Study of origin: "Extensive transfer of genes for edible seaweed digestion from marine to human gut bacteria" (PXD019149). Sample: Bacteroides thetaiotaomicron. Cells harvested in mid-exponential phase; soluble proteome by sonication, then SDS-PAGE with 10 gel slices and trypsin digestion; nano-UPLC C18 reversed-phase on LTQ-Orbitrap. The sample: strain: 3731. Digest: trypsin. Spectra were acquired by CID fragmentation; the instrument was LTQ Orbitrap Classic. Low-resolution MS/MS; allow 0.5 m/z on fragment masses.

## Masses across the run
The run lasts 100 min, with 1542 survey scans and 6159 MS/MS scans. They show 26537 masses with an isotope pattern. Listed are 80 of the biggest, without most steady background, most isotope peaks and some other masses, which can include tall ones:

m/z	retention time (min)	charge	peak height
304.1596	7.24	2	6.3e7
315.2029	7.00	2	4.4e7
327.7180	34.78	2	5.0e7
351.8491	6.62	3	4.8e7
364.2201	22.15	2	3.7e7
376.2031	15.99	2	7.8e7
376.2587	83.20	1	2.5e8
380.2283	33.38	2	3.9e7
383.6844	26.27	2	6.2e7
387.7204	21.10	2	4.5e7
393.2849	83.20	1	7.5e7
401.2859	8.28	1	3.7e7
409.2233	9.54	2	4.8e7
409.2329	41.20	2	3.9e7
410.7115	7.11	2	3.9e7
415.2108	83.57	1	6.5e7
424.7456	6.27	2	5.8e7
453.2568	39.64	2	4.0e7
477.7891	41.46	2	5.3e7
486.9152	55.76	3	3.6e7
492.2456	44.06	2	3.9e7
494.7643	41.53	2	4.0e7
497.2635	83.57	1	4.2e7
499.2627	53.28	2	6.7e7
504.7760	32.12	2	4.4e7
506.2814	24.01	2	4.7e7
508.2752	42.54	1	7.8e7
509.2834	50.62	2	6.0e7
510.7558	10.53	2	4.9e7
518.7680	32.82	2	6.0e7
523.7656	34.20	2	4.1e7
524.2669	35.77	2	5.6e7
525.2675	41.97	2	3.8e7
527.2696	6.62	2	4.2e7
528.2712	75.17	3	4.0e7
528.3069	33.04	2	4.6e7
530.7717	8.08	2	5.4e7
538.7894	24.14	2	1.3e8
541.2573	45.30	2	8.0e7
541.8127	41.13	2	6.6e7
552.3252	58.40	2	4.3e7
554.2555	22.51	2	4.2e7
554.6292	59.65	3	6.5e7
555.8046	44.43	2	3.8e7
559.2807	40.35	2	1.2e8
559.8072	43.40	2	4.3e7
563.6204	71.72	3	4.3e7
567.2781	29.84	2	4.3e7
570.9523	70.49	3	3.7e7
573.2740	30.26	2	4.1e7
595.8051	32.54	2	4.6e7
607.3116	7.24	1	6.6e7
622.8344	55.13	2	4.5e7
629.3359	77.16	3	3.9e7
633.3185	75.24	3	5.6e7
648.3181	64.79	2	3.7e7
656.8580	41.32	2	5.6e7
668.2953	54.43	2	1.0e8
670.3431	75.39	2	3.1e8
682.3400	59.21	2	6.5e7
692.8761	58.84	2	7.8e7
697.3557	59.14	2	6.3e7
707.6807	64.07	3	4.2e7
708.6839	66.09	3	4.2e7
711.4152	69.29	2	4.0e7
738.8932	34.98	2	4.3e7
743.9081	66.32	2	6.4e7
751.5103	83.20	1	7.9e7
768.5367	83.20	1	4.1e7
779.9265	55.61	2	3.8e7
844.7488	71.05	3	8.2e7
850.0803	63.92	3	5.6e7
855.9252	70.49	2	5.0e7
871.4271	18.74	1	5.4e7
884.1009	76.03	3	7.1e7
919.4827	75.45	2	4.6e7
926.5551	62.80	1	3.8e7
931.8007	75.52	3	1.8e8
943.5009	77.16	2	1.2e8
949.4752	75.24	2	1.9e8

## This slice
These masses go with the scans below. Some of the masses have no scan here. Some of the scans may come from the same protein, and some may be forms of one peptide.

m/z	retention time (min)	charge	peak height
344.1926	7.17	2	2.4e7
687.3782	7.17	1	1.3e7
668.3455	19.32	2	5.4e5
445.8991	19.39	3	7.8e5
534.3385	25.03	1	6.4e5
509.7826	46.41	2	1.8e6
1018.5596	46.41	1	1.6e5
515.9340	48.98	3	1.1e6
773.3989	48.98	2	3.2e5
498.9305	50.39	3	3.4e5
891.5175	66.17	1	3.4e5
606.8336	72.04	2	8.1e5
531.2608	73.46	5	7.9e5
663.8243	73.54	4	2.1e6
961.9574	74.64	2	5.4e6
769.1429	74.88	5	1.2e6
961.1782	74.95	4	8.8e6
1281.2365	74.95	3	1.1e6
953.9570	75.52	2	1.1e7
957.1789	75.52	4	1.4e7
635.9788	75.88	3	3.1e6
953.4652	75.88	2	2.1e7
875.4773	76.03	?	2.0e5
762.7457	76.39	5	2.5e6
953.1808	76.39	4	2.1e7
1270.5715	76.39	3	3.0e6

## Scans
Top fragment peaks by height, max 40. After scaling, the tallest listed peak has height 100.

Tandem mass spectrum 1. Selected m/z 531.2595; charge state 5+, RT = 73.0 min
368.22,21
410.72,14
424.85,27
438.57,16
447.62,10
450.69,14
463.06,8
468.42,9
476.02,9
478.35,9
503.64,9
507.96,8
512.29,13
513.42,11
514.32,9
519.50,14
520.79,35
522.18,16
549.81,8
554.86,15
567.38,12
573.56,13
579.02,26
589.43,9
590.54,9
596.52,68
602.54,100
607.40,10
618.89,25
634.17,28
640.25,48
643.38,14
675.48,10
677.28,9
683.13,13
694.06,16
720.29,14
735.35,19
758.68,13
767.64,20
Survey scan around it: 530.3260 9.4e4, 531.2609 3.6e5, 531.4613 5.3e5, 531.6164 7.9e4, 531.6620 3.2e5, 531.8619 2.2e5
Fragment assignments:
602.54	y16+++
640.25	y17+++
424.85	b7++
767.64	y13++
735.35	b6
694.06	y12++
643.38	y11++
607.40	b5
468.42	b8++
478.35	b4
Call: KEGYEQISAIFTETADQEKEHAK
How sure: good, 90%
Source protein: Rubrerythrin (rbr, A0A0P0FUT1)

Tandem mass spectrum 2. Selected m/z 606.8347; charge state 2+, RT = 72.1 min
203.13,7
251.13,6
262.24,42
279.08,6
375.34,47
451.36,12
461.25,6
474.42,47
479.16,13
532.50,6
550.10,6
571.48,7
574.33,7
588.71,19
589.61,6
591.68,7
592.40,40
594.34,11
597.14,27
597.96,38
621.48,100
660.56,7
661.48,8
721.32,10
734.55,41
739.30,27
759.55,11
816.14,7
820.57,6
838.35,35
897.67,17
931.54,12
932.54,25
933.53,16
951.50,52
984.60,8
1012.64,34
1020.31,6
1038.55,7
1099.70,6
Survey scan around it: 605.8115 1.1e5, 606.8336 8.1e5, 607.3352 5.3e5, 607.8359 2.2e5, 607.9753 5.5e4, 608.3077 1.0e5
Fragment assignments:
621.48	y5
951.50	b8
474.42	y4
375.34	y3
262.24	y2
734.55	y6
592.40	b5
597.96	prec-H2O++
1012.64	y8
897.67	y7
479.16	b4
451.36	a4
721.32	b6-H2O
574.33	b5-H2O
1038.55	b9
1099.70	y9
461.25	b4-H2O
820.57	b7-H2O
Call: LSDYLFVLSR
How sure: firm, 99%
Source protein: Corrinoid adenosyltransferase (BT_2760, Q8A443)

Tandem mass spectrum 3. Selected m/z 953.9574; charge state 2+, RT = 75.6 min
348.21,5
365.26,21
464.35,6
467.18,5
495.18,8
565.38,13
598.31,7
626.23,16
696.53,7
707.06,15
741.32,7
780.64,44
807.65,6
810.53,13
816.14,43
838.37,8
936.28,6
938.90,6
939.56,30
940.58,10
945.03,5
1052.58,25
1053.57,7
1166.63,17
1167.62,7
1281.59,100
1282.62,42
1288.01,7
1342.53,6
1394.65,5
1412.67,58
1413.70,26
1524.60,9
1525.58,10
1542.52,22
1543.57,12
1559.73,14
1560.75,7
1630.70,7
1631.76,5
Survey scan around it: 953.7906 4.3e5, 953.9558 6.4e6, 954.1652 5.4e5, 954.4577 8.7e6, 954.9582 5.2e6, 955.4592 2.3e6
Fragment assignments:
1281.59	y11
1412.67	y12
780.64	y13++
816.14	y14++
1282.62	y11 13C
939.56	y8
1413.70	y12 13C
1052.58	y9
365.26	y3
1166.63	y10
626.23	b5
707.06	y12++
1559.73	y13
565.38	y5
810.53	y7
940.58	y8 13C
1525.58	b13-NH3
1524.60	b13-H2O
838.37	b7-NH3
495.18	b4
598.31	a5
1167.62	y10 13C
1053.57	y9 13C
696.53	y6
1560.75	y13 13C
1630.70	y14
741.32	b6
1342.53	b11
464.35	y4
467.18	a4
1394.65	y12-H2O
1631.76	y14 13C
945.03	prec-H2O++
Call: YLAFMN(+0.98)NIENMTVFAK
How sure: good, 90%
Other candidates: YLAFMNN(+0.98)IENMTVFAK (speculative, 5%)
The peaks do not settle the modification site.
Source protein: Rubrerythrin (rbr, A0A0P0FUT1)

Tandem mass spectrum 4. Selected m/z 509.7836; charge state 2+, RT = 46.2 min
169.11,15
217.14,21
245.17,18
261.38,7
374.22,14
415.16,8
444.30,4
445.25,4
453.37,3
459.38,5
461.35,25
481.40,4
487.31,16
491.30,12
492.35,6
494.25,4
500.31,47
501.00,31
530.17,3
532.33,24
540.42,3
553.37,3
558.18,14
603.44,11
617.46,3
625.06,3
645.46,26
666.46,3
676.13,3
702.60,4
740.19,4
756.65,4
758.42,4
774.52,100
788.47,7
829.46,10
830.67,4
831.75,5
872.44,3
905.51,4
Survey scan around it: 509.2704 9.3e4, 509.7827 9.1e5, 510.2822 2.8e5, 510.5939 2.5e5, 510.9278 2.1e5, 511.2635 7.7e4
Fragment assignments:
774.52	y7
500.31	prec-H2O++
645.46	y6
461.35	y4
532.33	y5
217.14	a2
245.17	b2
487.31	b4
374.22	b3 or y3
459.38	a4
905.51	y8
758.42	b7
540.42	b5-H2O
453.37	y8++
617.46	a6
872.44	b8
Call: LMELASINK
How sure: firm, 99%
Source protein: S8 family serine peptidase (KQP68_21420, A0AAQ2PL98)

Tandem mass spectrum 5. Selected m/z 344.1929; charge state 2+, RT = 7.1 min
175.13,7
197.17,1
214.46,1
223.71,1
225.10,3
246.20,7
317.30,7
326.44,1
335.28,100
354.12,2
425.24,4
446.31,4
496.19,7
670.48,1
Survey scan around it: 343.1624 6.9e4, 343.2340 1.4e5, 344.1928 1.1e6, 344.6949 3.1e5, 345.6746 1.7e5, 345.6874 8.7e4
Fragment assignments:
335.28	prec-H2O++
175.13	y1
246.20	y2
317.30	y3
425.24	b5-NH3
446.31	y4
225.10	b3-NH3
Call: AGLEAAR
How sure: good, 90%
Source protein: Recombinase family protein (GAN91_30770, A0A6I0S1R2)

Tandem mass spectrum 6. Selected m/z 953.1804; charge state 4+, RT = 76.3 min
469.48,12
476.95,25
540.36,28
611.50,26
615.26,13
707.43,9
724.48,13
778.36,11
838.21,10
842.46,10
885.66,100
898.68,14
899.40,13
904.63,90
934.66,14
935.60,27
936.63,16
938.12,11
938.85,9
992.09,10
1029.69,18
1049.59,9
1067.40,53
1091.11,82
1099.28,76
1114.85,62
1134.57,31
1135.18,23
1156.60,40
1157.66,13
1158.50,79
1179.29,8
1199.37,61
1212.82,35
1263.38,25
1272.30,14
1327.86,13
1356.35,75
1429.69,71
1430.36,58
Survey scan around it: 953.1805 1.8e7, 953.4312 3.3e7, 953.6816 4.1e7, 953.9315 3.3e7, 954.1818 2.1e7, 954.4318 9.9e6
Fragment assignments:
885.66	b24+++
904.63	b25+++
1091.11	b30+++
1158.50	b32+++
1099.28	b20++
1356.35	b25++
1429.69	b26++
1114.85	b31+++
1199.37	b22++
1067.40	b29+++
1156.60	y10
1212.82	b33+++
1134.57	b21++
540.36	y4
935.60	y8-NH3
611.50	y5
1263.38	b23++
476.95	y8++
1029.69	b28+++
936.63	y8-NH3 13C
934.66	y8-H2O
1327.86	b24++
724.48	y6
1157.66	y10 13C
469.48	y3
992.09	b18++
842.46	b23+++
707.43	y6-NH3 or y12++
1049.59	b19++
Call: AAAAGEHEEWSLDYPHFADVAEQEGFPMIAAMYR
How sure: good, 90%
Source protein: Rubrerythrin (rbr, A0A0P0FUT1)

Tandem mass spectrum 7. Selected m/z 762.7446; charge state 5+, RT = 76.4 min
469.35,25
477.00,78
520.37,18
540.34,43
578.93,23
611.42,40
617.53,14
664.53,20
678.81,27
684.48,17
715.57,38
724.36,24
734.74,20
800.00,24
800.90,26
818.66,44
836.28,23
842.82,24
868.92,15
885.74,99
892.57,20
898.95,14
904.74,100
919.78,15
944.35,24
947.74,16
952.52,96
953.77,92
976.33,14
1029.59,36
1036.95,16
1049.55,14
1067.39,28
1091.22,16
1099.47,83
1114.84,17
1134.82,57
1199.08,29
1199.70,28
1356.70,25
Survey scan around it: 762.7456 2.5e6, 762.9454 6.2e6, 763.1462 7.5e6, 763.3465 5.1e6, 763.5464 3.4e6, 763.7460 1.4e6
Same neutral mass as scan 6, in a different charge state and at about the same time. The peaks in common include that scan's b29+++, b30+++, b31+++, y3, y4, y5, y6 and y8++.
Fragment assignments:
904.74	b25+++
885.74	b24+++
952.52	y8
1099.47	y9
477.00	y8++
1134.82	b21++
540.34	y4
611.42	y5
1029.59	b28+++
1199.08	b22++
1067.39	b29+++
469.35	y3
724.36	y6
842.82	b23+++
800.00	b22+++
578.93	y10++
684.48	b13++
1114.84	b31+++
947.74	b17-H2O++ or b26-H2O+++
1091.22	b30+++
1049.55	b19++
Call: AAAAGEHEEWSLDYPHFADVAEQEGFPMIAAMYR
How sure: good, 90%
Source protein: Rubrerythrin (rbr, A0A0P0FUT1)

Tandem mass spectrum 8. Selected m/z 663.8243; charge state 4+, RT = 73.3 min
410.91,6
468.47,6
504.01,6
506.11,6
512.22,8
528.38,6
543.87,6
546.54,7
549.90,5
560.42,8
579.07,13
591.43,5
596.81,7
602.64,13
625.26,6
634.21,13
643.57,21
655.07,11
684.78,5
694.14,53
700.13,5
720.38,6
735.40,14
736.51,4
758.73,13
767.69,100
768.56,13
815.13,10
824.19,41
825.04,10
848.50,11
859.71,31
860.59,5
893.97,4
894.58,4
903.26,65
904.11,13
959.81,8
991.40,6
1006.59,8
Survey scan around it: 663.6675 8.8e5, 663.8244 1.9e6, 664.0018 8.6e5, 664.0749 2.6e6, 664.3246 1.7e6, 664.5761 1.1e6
The same neutral mass as scan 1, in a different charge state and at about the same time. Recurring here: that scan's b6, b8++, y11++, y12++, y13++ and y16+++.
Fragment assignments:
767.69	y13++
903.26	y16++
694.14	y12++
824.19	y14++
859.71	y15++
643.57	y11++
735.40	b6
579.07	y10++
634.21	b11++ or y17-H2O+++
602.64	y16+++
848.50	b7
815.13	y14-H2O++
560.42	b10++
1006.59	b9
959.81	y17++
528.38	y9++
468.47	b8++
504.01	b9++
736.51	b6 13C
Call: KEGYEQISAIFTETADQEKEHAK
How sure: good, 90%
Source protein: Rubrerythrin (rbr, A0A0P0FUT1)

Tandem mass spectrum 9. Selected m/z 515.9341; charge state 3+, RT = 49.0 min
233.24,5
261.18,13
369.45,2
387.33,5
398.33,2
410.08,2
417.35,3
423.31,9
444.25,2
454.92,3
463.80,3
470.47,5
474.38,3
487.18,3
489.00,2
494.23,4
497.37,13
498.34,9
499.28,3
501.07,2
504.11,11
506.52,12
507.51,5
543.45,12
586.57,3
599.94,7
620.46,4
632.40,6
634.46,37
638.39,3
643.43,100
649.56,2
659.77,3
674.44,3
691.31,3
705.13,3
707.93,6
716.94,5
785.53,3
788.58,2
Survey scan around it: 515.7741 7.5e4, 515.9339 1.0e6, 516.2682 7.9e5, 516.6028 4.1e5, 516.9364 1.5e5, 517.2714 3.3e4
Fragment assignments:
643.43	y12++
634.46	y12-H2O++
261.18	b2
543.45	y10++
423.31	y12-H2O+++
599.94	y11++
233.24	a2
716.94	y13++
691.31	y6
463.80	b9++
Call: LFSIGSHLATDQEK
How sure: good, 90%
Source protein: Corrinoid adenosyltransferase (BT_2760, Q8A443)

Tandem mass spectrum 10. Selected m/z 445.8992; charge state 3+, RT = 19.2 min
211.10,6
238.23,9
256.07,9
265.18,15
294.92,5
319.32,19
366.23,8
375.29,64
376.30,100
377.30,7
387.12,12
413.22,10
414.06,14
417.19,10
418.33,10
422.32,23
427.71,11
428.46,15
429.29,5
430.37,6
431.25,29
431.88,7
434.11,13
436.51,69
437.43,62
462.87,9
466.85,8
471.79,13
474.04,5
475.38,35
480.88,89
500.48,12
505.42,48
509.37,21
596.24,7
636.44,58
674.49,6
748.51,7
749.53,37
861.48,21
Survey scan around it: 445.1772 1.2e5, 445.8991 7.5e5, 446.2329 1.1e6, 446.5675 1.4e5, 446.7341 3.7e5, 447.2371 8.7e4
Fragment assignments:
376.30	y4
480.88	b10++
475.38	y5
431.25	b9++ or a5
422.32	b9-H2O++
509.37	b11++
861.48	b9
319.32	y3
471.79	b10-H2O++
500.48	b11-H2O++
238.23	y5++
256.07	b3-H2O
748.51	b8
377.30	y4 13C
430.37	y9-H2O++
294.92	y6++
Call: TGDKGTTSLVGGSR
How sure: good, 90%
Source protein: Corrinoid adenosyltransferase (BT_2760, Q8A443)

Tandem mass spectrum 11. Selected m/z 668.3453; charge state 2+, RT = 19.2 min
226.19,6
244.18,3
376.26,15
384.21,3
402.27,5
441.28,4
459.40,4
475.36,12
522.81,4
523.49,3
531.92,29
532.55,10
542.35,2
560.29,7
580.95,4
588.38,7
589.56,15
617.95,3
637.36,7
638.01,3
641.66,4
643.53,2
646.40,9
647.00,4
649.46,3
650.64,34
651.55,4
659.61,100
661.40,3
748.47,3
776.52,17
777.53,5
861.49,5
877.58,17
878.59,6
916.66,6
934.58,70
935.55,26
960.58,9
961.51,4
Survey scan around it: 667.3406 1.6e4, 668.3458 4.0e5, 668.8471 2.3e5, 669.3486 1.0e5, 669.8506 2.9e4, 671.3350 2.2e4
Same neutral mass as scan 10, in a different charge state and at about the same time. The peaks in common include scan 10's b8, b9, y4 and y5.
Fragment assignments:
659.61	prec-H2O++
934.58	y10
531.92	y11++
935.55	y10 13C
776.52	y8
877.58	y9
376.26	y4
589.56	y12++
475.36	y5
960.58	b10
560.29	b6
588.38	y6
878.59	y9 13C
916.66	y10-H2O
402.27	b4
777.53	y8 13C
861.49	b9
961.51	b10 13C
441.28	b5-H2O
617.95	y13++
748.47	b8
384.21	b4-H2O
661.40	b7
244.18	y2-H2O
542.35	b6-H2O
Call: TGDKGTTSLVGGSR
How sure: firm, 99%
Source protein: Corrinoid adenosyltransferase (BT_2760, Q8A443)

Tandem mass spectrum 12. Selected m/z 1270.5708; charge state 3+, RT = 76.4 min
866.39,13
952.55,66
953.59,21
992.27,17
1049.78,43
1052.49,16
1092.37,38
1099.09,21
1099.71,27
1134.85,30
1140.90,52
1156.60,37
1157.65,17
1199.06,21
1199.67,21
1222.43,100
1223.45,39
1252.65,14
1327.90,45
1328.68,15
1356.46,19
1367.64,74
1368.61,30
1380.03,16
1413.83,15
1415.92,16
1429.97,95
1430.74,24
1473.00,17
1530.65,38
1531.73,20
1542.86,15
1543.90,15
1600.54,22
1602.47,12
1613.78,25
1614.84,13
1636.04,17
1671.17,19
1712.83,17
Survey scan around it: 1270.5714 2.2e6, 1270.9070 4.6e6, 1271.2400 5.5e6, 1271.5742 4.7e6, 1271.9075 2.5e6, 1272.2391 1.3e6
The same neutral mass as scan 6, in a different charge state and at about the same time. Recurring here: that scan's b19++, b20++, b21++, b22++, b24++, b25++, b26++ and y10.
Fragment assignments:
1222.43	y21++
1429.97	b26++
1367.64	b13
952.55	y8
1140.90	y20++
1327.90	b24++
1049.78	b19++
1092.37	y19++
1530.65	b14
1156.60	y10
1134.85	b21++
1368.61	b13 13C
1613.78	y14
1600.54	b29++
1199.06	b22++
953.59	y8 13C
1099.09	b20++
1531.73	b14 13C
1671.17	b31++
1356.46	b25++
1157.65	y10 13C
1636.04	b30++
1473.00	y25++
992.27	b18++
1712.83	y15
1380.03	y24++
1052.49	b10
1542.86	y13
1413.83	y12
1252.65	b12
866.39	b9
1614.84	y14 13C
Call: AAAAGEHEEWSLDYPHFADVAEQEGFPMIAAMYR
How sure: firm, 99%
Source protein: Rubrerythrin (rbr, A0A0P0FUT1)

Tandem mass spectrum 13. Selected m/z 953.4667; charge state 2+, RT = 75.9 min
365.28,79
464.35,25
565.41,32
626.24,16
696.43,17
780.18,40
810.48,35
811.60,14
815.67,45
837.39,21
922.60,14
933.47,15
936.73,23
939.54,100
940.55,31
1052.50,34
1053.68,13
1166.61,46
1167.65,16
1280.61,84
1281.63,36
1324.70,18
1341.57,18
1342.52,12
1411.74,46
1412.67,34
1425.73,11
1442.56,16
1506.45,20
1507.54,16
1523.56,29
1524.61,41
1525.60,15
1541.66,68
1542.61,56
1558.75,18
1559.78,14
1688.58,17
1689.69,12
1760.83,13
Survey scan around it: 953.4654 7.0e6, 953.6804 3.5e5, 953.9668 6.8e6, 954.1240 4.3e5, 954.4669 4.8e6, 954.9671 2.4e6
Relative to scan 3, this peptide measures about 0.98 Da lighter. Recurring here: that scan's y5, y6, y7, y8, y9, y10, y13++ and y14++.
Fragment assignments:
939.54	y8
1280.61	y11
365.28	y3
1541.66	b13
1542.61	b13 13C
1166.61	y10
1411.74	y12
815.67	y14++
780.18	y13++
1281.63	y11 13C
810.48	y7
1052.50	y9
1412.67	y12 13C
565.41	y5
940.55	y8 13C
464.35	y4
837.39	b7-NH3
1558.75	y13
1324.70	b11-NH3
1341.57	b11
696.43	y6
1167.65	y10 13C
1442.56	b12
626.24	b5
811.60	y7 13C
1559.78	y13 13C
1053.68	y9 13C
1342.52	b11 13C
1425.73	b12-NH3
Call: YLAFMNNIENMTVFAK
How sure: firm, 99%
Source protein: Rubrerythrin (rbr, A0A0P0FUT1)

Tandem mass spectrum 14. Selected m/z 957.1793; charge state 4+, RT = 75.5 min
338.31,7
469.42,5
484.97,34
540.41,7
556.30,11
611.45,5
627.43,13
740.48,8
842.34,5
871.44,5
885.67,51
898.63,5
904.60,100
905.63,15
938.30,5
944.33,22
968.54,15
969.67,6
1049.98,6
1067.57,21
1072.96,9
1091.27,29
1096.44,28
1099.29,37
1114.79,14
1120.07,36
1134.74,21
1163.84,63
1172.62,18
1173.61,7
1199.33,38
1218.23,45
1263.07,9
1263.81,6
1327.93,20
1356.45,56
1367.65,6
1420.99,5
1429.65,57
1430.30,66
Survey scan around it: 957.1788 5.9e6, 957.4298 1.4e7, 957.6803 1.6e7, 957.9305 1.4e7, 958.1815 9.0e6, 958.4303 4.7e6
Relative to scan 6, the neutral mass is about 16.00 Da heavier. Shared peaks include scan 6's b21++, b22++, b23++, b24++, b24+++, b25++, b25+++ and b31+++. Shifted by that mass, divided by the ion's charge: scan 6's b32+++ to 1163.84, b33+++ to 1218.23, y4 to 556.30, y5 to 627.43, y6 to 740.48.
Fragment assignments:
904.60	b25+++
1163.84	b32+++
1429.65	y12 or b26++
1356.45	b25++
885.67	b24+++
1218.23	b33+++
1199.33	b22++
1099.29	b20++
484.97	y8++
1091.27	y19-H2O++ or b30+++
1067.57	b29+++ or y27-H2O+++
1134.74	b21++
1327.93	b24++
1172.62	y10
968.54	y8
1114.79	b31+++
627.43	y5
556.30	y4
1263.07	b23++
740.48	y6
338.31	y2
1173.61	y10 13C
969.67	y8 13C
1367.65	b13
871.44	y7
Call: AAAAGEHEEWSLDYPHFADVAEQEGFPMIAAM(+15.99)YR
How sure: fair, 75%
Other candidates: AAAAGEHEEWSLDYPHFADVAEQEGFPM(+15.99)IAAMYR (speculative, 15%)
The peaks do not settle the modification site.
Source protein: Rubrerythrin (rbr, A0A0P0FUT1)

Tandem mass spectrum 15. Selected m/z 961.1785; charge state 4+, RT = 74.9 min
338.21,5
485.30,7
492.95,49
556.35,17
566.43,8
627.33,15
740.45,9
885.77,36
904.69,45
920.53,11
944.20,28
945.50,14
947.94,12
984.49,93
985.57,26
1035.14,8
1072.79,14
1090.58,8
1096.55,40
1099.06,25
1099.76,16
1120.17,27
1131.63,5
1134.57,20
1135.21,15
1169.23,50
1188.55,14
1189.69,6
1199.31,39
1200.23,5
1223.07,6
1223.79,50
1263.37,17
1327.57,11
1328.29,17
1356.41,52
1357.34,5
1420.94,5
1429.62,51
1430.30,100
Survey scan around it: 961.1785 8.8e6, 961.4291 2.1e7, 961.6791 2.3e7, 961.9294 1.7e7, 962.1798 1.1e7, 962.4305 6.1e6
Compared with scan 6, this peptide measures about 31.99 Da heavier. Shared peaks include scan 6's b21++, b22++, b23++, b24++, b24+++, b25++, b25+++ and b26++. Moved by the same mass, divided by the ion's charge: that scan's b32+++ to 1169.23, y8++ to 492.95, y10 to 1188.55.
Fragment assignments:
984.49	y8
1356.41	b25++
1429.62	b26++
1169.23	b32+++
492.95	y8++
904.69	b25+++
1096.55	b30+++
1199.31	b22++
885.77	b24+++
1120.17	b31+++
985.57	y8 13C
1099.06	b20++ or y19-H2O++
1134.57	b21++
1263.37	b23++
556.35	y4
627.33	y5
1072.79	b29+++
1188.55	y10
1327.57	b24++
740.45	y6
1035.14	b28+++
566.43	y9++
485.30	y3
1189.69	y10 13C
1131.63	y9
338.21	y2
Call: AAAAGEHEEWSLDYPHFADVAEQEGFPM(+15.99)IAAM(+15.99)YR
How sure: good, 90%
Source protein: Rubrerythrin (rbr, A0A0P0FUT1)

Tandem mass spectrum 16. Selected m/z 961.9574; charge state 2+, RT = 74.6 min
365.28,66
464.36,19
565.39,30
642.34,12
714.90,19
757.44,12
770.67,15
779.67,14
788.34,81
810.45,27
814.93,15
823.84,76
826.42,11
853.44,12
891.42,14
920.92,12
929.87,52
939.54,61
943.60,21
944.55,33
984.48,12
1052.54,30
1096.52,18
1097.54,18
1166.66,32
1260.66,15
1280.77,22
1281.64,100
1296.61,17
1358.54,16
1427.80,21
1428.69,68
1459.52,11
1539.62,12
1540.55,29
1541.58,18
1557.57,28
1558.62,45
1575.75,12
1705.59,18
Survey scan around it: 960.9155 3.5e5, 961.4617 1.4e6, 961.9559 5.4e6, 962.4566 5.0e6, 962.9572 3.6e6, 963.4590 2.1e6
Compared with scan 3, the neutral mass is about 16.00 Da heavier. Shared peaks include scan 3's y3, y4, y5, y7, y8, y9, y10 and y11. Shifted by that mass, divided by the ion's charge: that scan's b5 to 642.34, b6 to 757.44, b11 to 1358.54, y12 to 1428.69, y12++ to 714.90.
Fragment assignments:
1281.64	y11
788.34	y13++
823.84	y14++
1428.69	y12
365.28	y3
939.54	y8
1558.62	b13
1166.66	y10
565.39	y5
1052.54	y9
810.45	y7
464.36	y4
714.90	y12++
1096.52	b9-NH3
1358.54	b11
814.93	y14-H2O++
642.34	b5
1575.75	y13
757.44	b6
984.48	b8
853.44	b7-H2O
1459.52	b12
Call: YLAFM(+15.99)N(+0.98)NIENMTVFAK
How sure: good, 95%
Source protein: Rubrerythrin (rbr, A0A0P0FUT1)

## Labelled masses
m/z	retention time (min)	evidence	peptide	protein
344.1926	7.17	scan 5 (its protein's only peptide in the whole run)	AGLEAAR	Recombinase family protein (A0A6I0S1R2) (rests on one peptide)
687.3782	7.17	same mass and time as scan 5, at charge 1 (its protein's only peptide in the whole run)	AGLEAAR	Recombinase family protein (A0A6I0S1R2) (rests on one peptide)
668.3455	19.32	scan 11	TGDKGTTSLVGGSR	Corrinoid adenosyltransferase (Q8A443)
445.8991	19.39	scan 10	TGDKGTTSLVGGSR	Corrinoid adenosyltransferase (Q8A443)
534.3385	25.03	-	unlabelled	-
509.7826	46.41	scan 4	LMELASINK	S8 family serine peptidase (A0AAQ2PL98)
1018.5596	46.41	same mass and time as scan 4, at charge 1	LMELASINK	S8 family serine peptidase (A0AAQ2PL98)
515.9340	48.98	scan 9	LFSIGSHLATDQEK	Corrinoid adenosyltransferase (Q8A443)
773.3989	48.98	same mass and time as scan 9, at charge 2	LFSIGSHLATDQEK	Corrinoid adenosyltransferase (Q8A443)
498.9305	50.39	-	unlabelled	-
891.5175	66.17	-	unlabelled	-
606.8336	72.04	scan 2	LSDYLFVLSR	Corrinoid adenosyltransferase (Q8A443)
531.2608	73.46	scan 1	KEGYEQISAIFTETADQEKEHAK	rbr
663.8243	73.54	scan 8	KEGYEQISAIFTETADQEKEHAK	rbr
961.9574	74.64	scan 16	YLAFM(+15.99)N(+0.98)NIENMTVFAK	rbr
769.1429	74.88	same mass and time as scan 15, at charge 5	AAAAGEHEEWSLDYPHFADVAEQEGFPM(+15.99)IAAM(+15.99)YR	rbr
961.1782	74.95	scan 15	AAAAGEHEEWSLDYPHFADVAEQEGFPM(+15.99)IAAM(+15.99)YR	rbr
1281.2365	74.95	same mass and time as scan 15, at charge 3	AAAAGEHEEWSLDYPHFADVAEQEGFPM(+15.99)IAAM(+15.99)YR	rbr
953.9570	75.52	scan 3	YLAFMN(+0.98)NIENMTVFAK (site uncertain)	rbr
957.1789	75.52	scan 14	AAAAGEHEEWSLDYPHFADVAEQEGFPMIAAM(+15.99)YR (site uncertain)	rbr
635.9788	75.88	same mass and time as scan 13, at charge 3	YLAFMNNIENMTVFAK	rbr
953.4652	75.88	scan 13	YLAFMNNIENMTVFAK	rbr
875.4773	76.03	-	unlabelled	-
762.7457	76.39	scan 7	AAAAGEHEEWSLDYPHFADVAEQEGFPMIAAMYR	rbr
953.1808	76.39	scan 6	AAAAGEHEEWSLDYPHFADVAEQEGFPMIAAMYR	rbr
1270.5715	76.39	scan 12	AAAAGEHEEWSLDYPHFADVAEQEGFPMIAAMYR	rbr

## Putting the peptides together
- Scans 1, 3, 6, 7, 8, 12, 13, 14, 15 and 16: 3 peptides of Rubrerythrin (rbr, A0A0P0FUT1). These scans cover residues 37-59, 90-123 and 136-151 of its 192 residues.
- Scans 2, 9, 10 and 11: 3 peptides of Corrinoid adenosyltransferase (BT_2760, Q8A443). These scans cover residues 10-23, 67-80 and 160-169 of its 187 residues.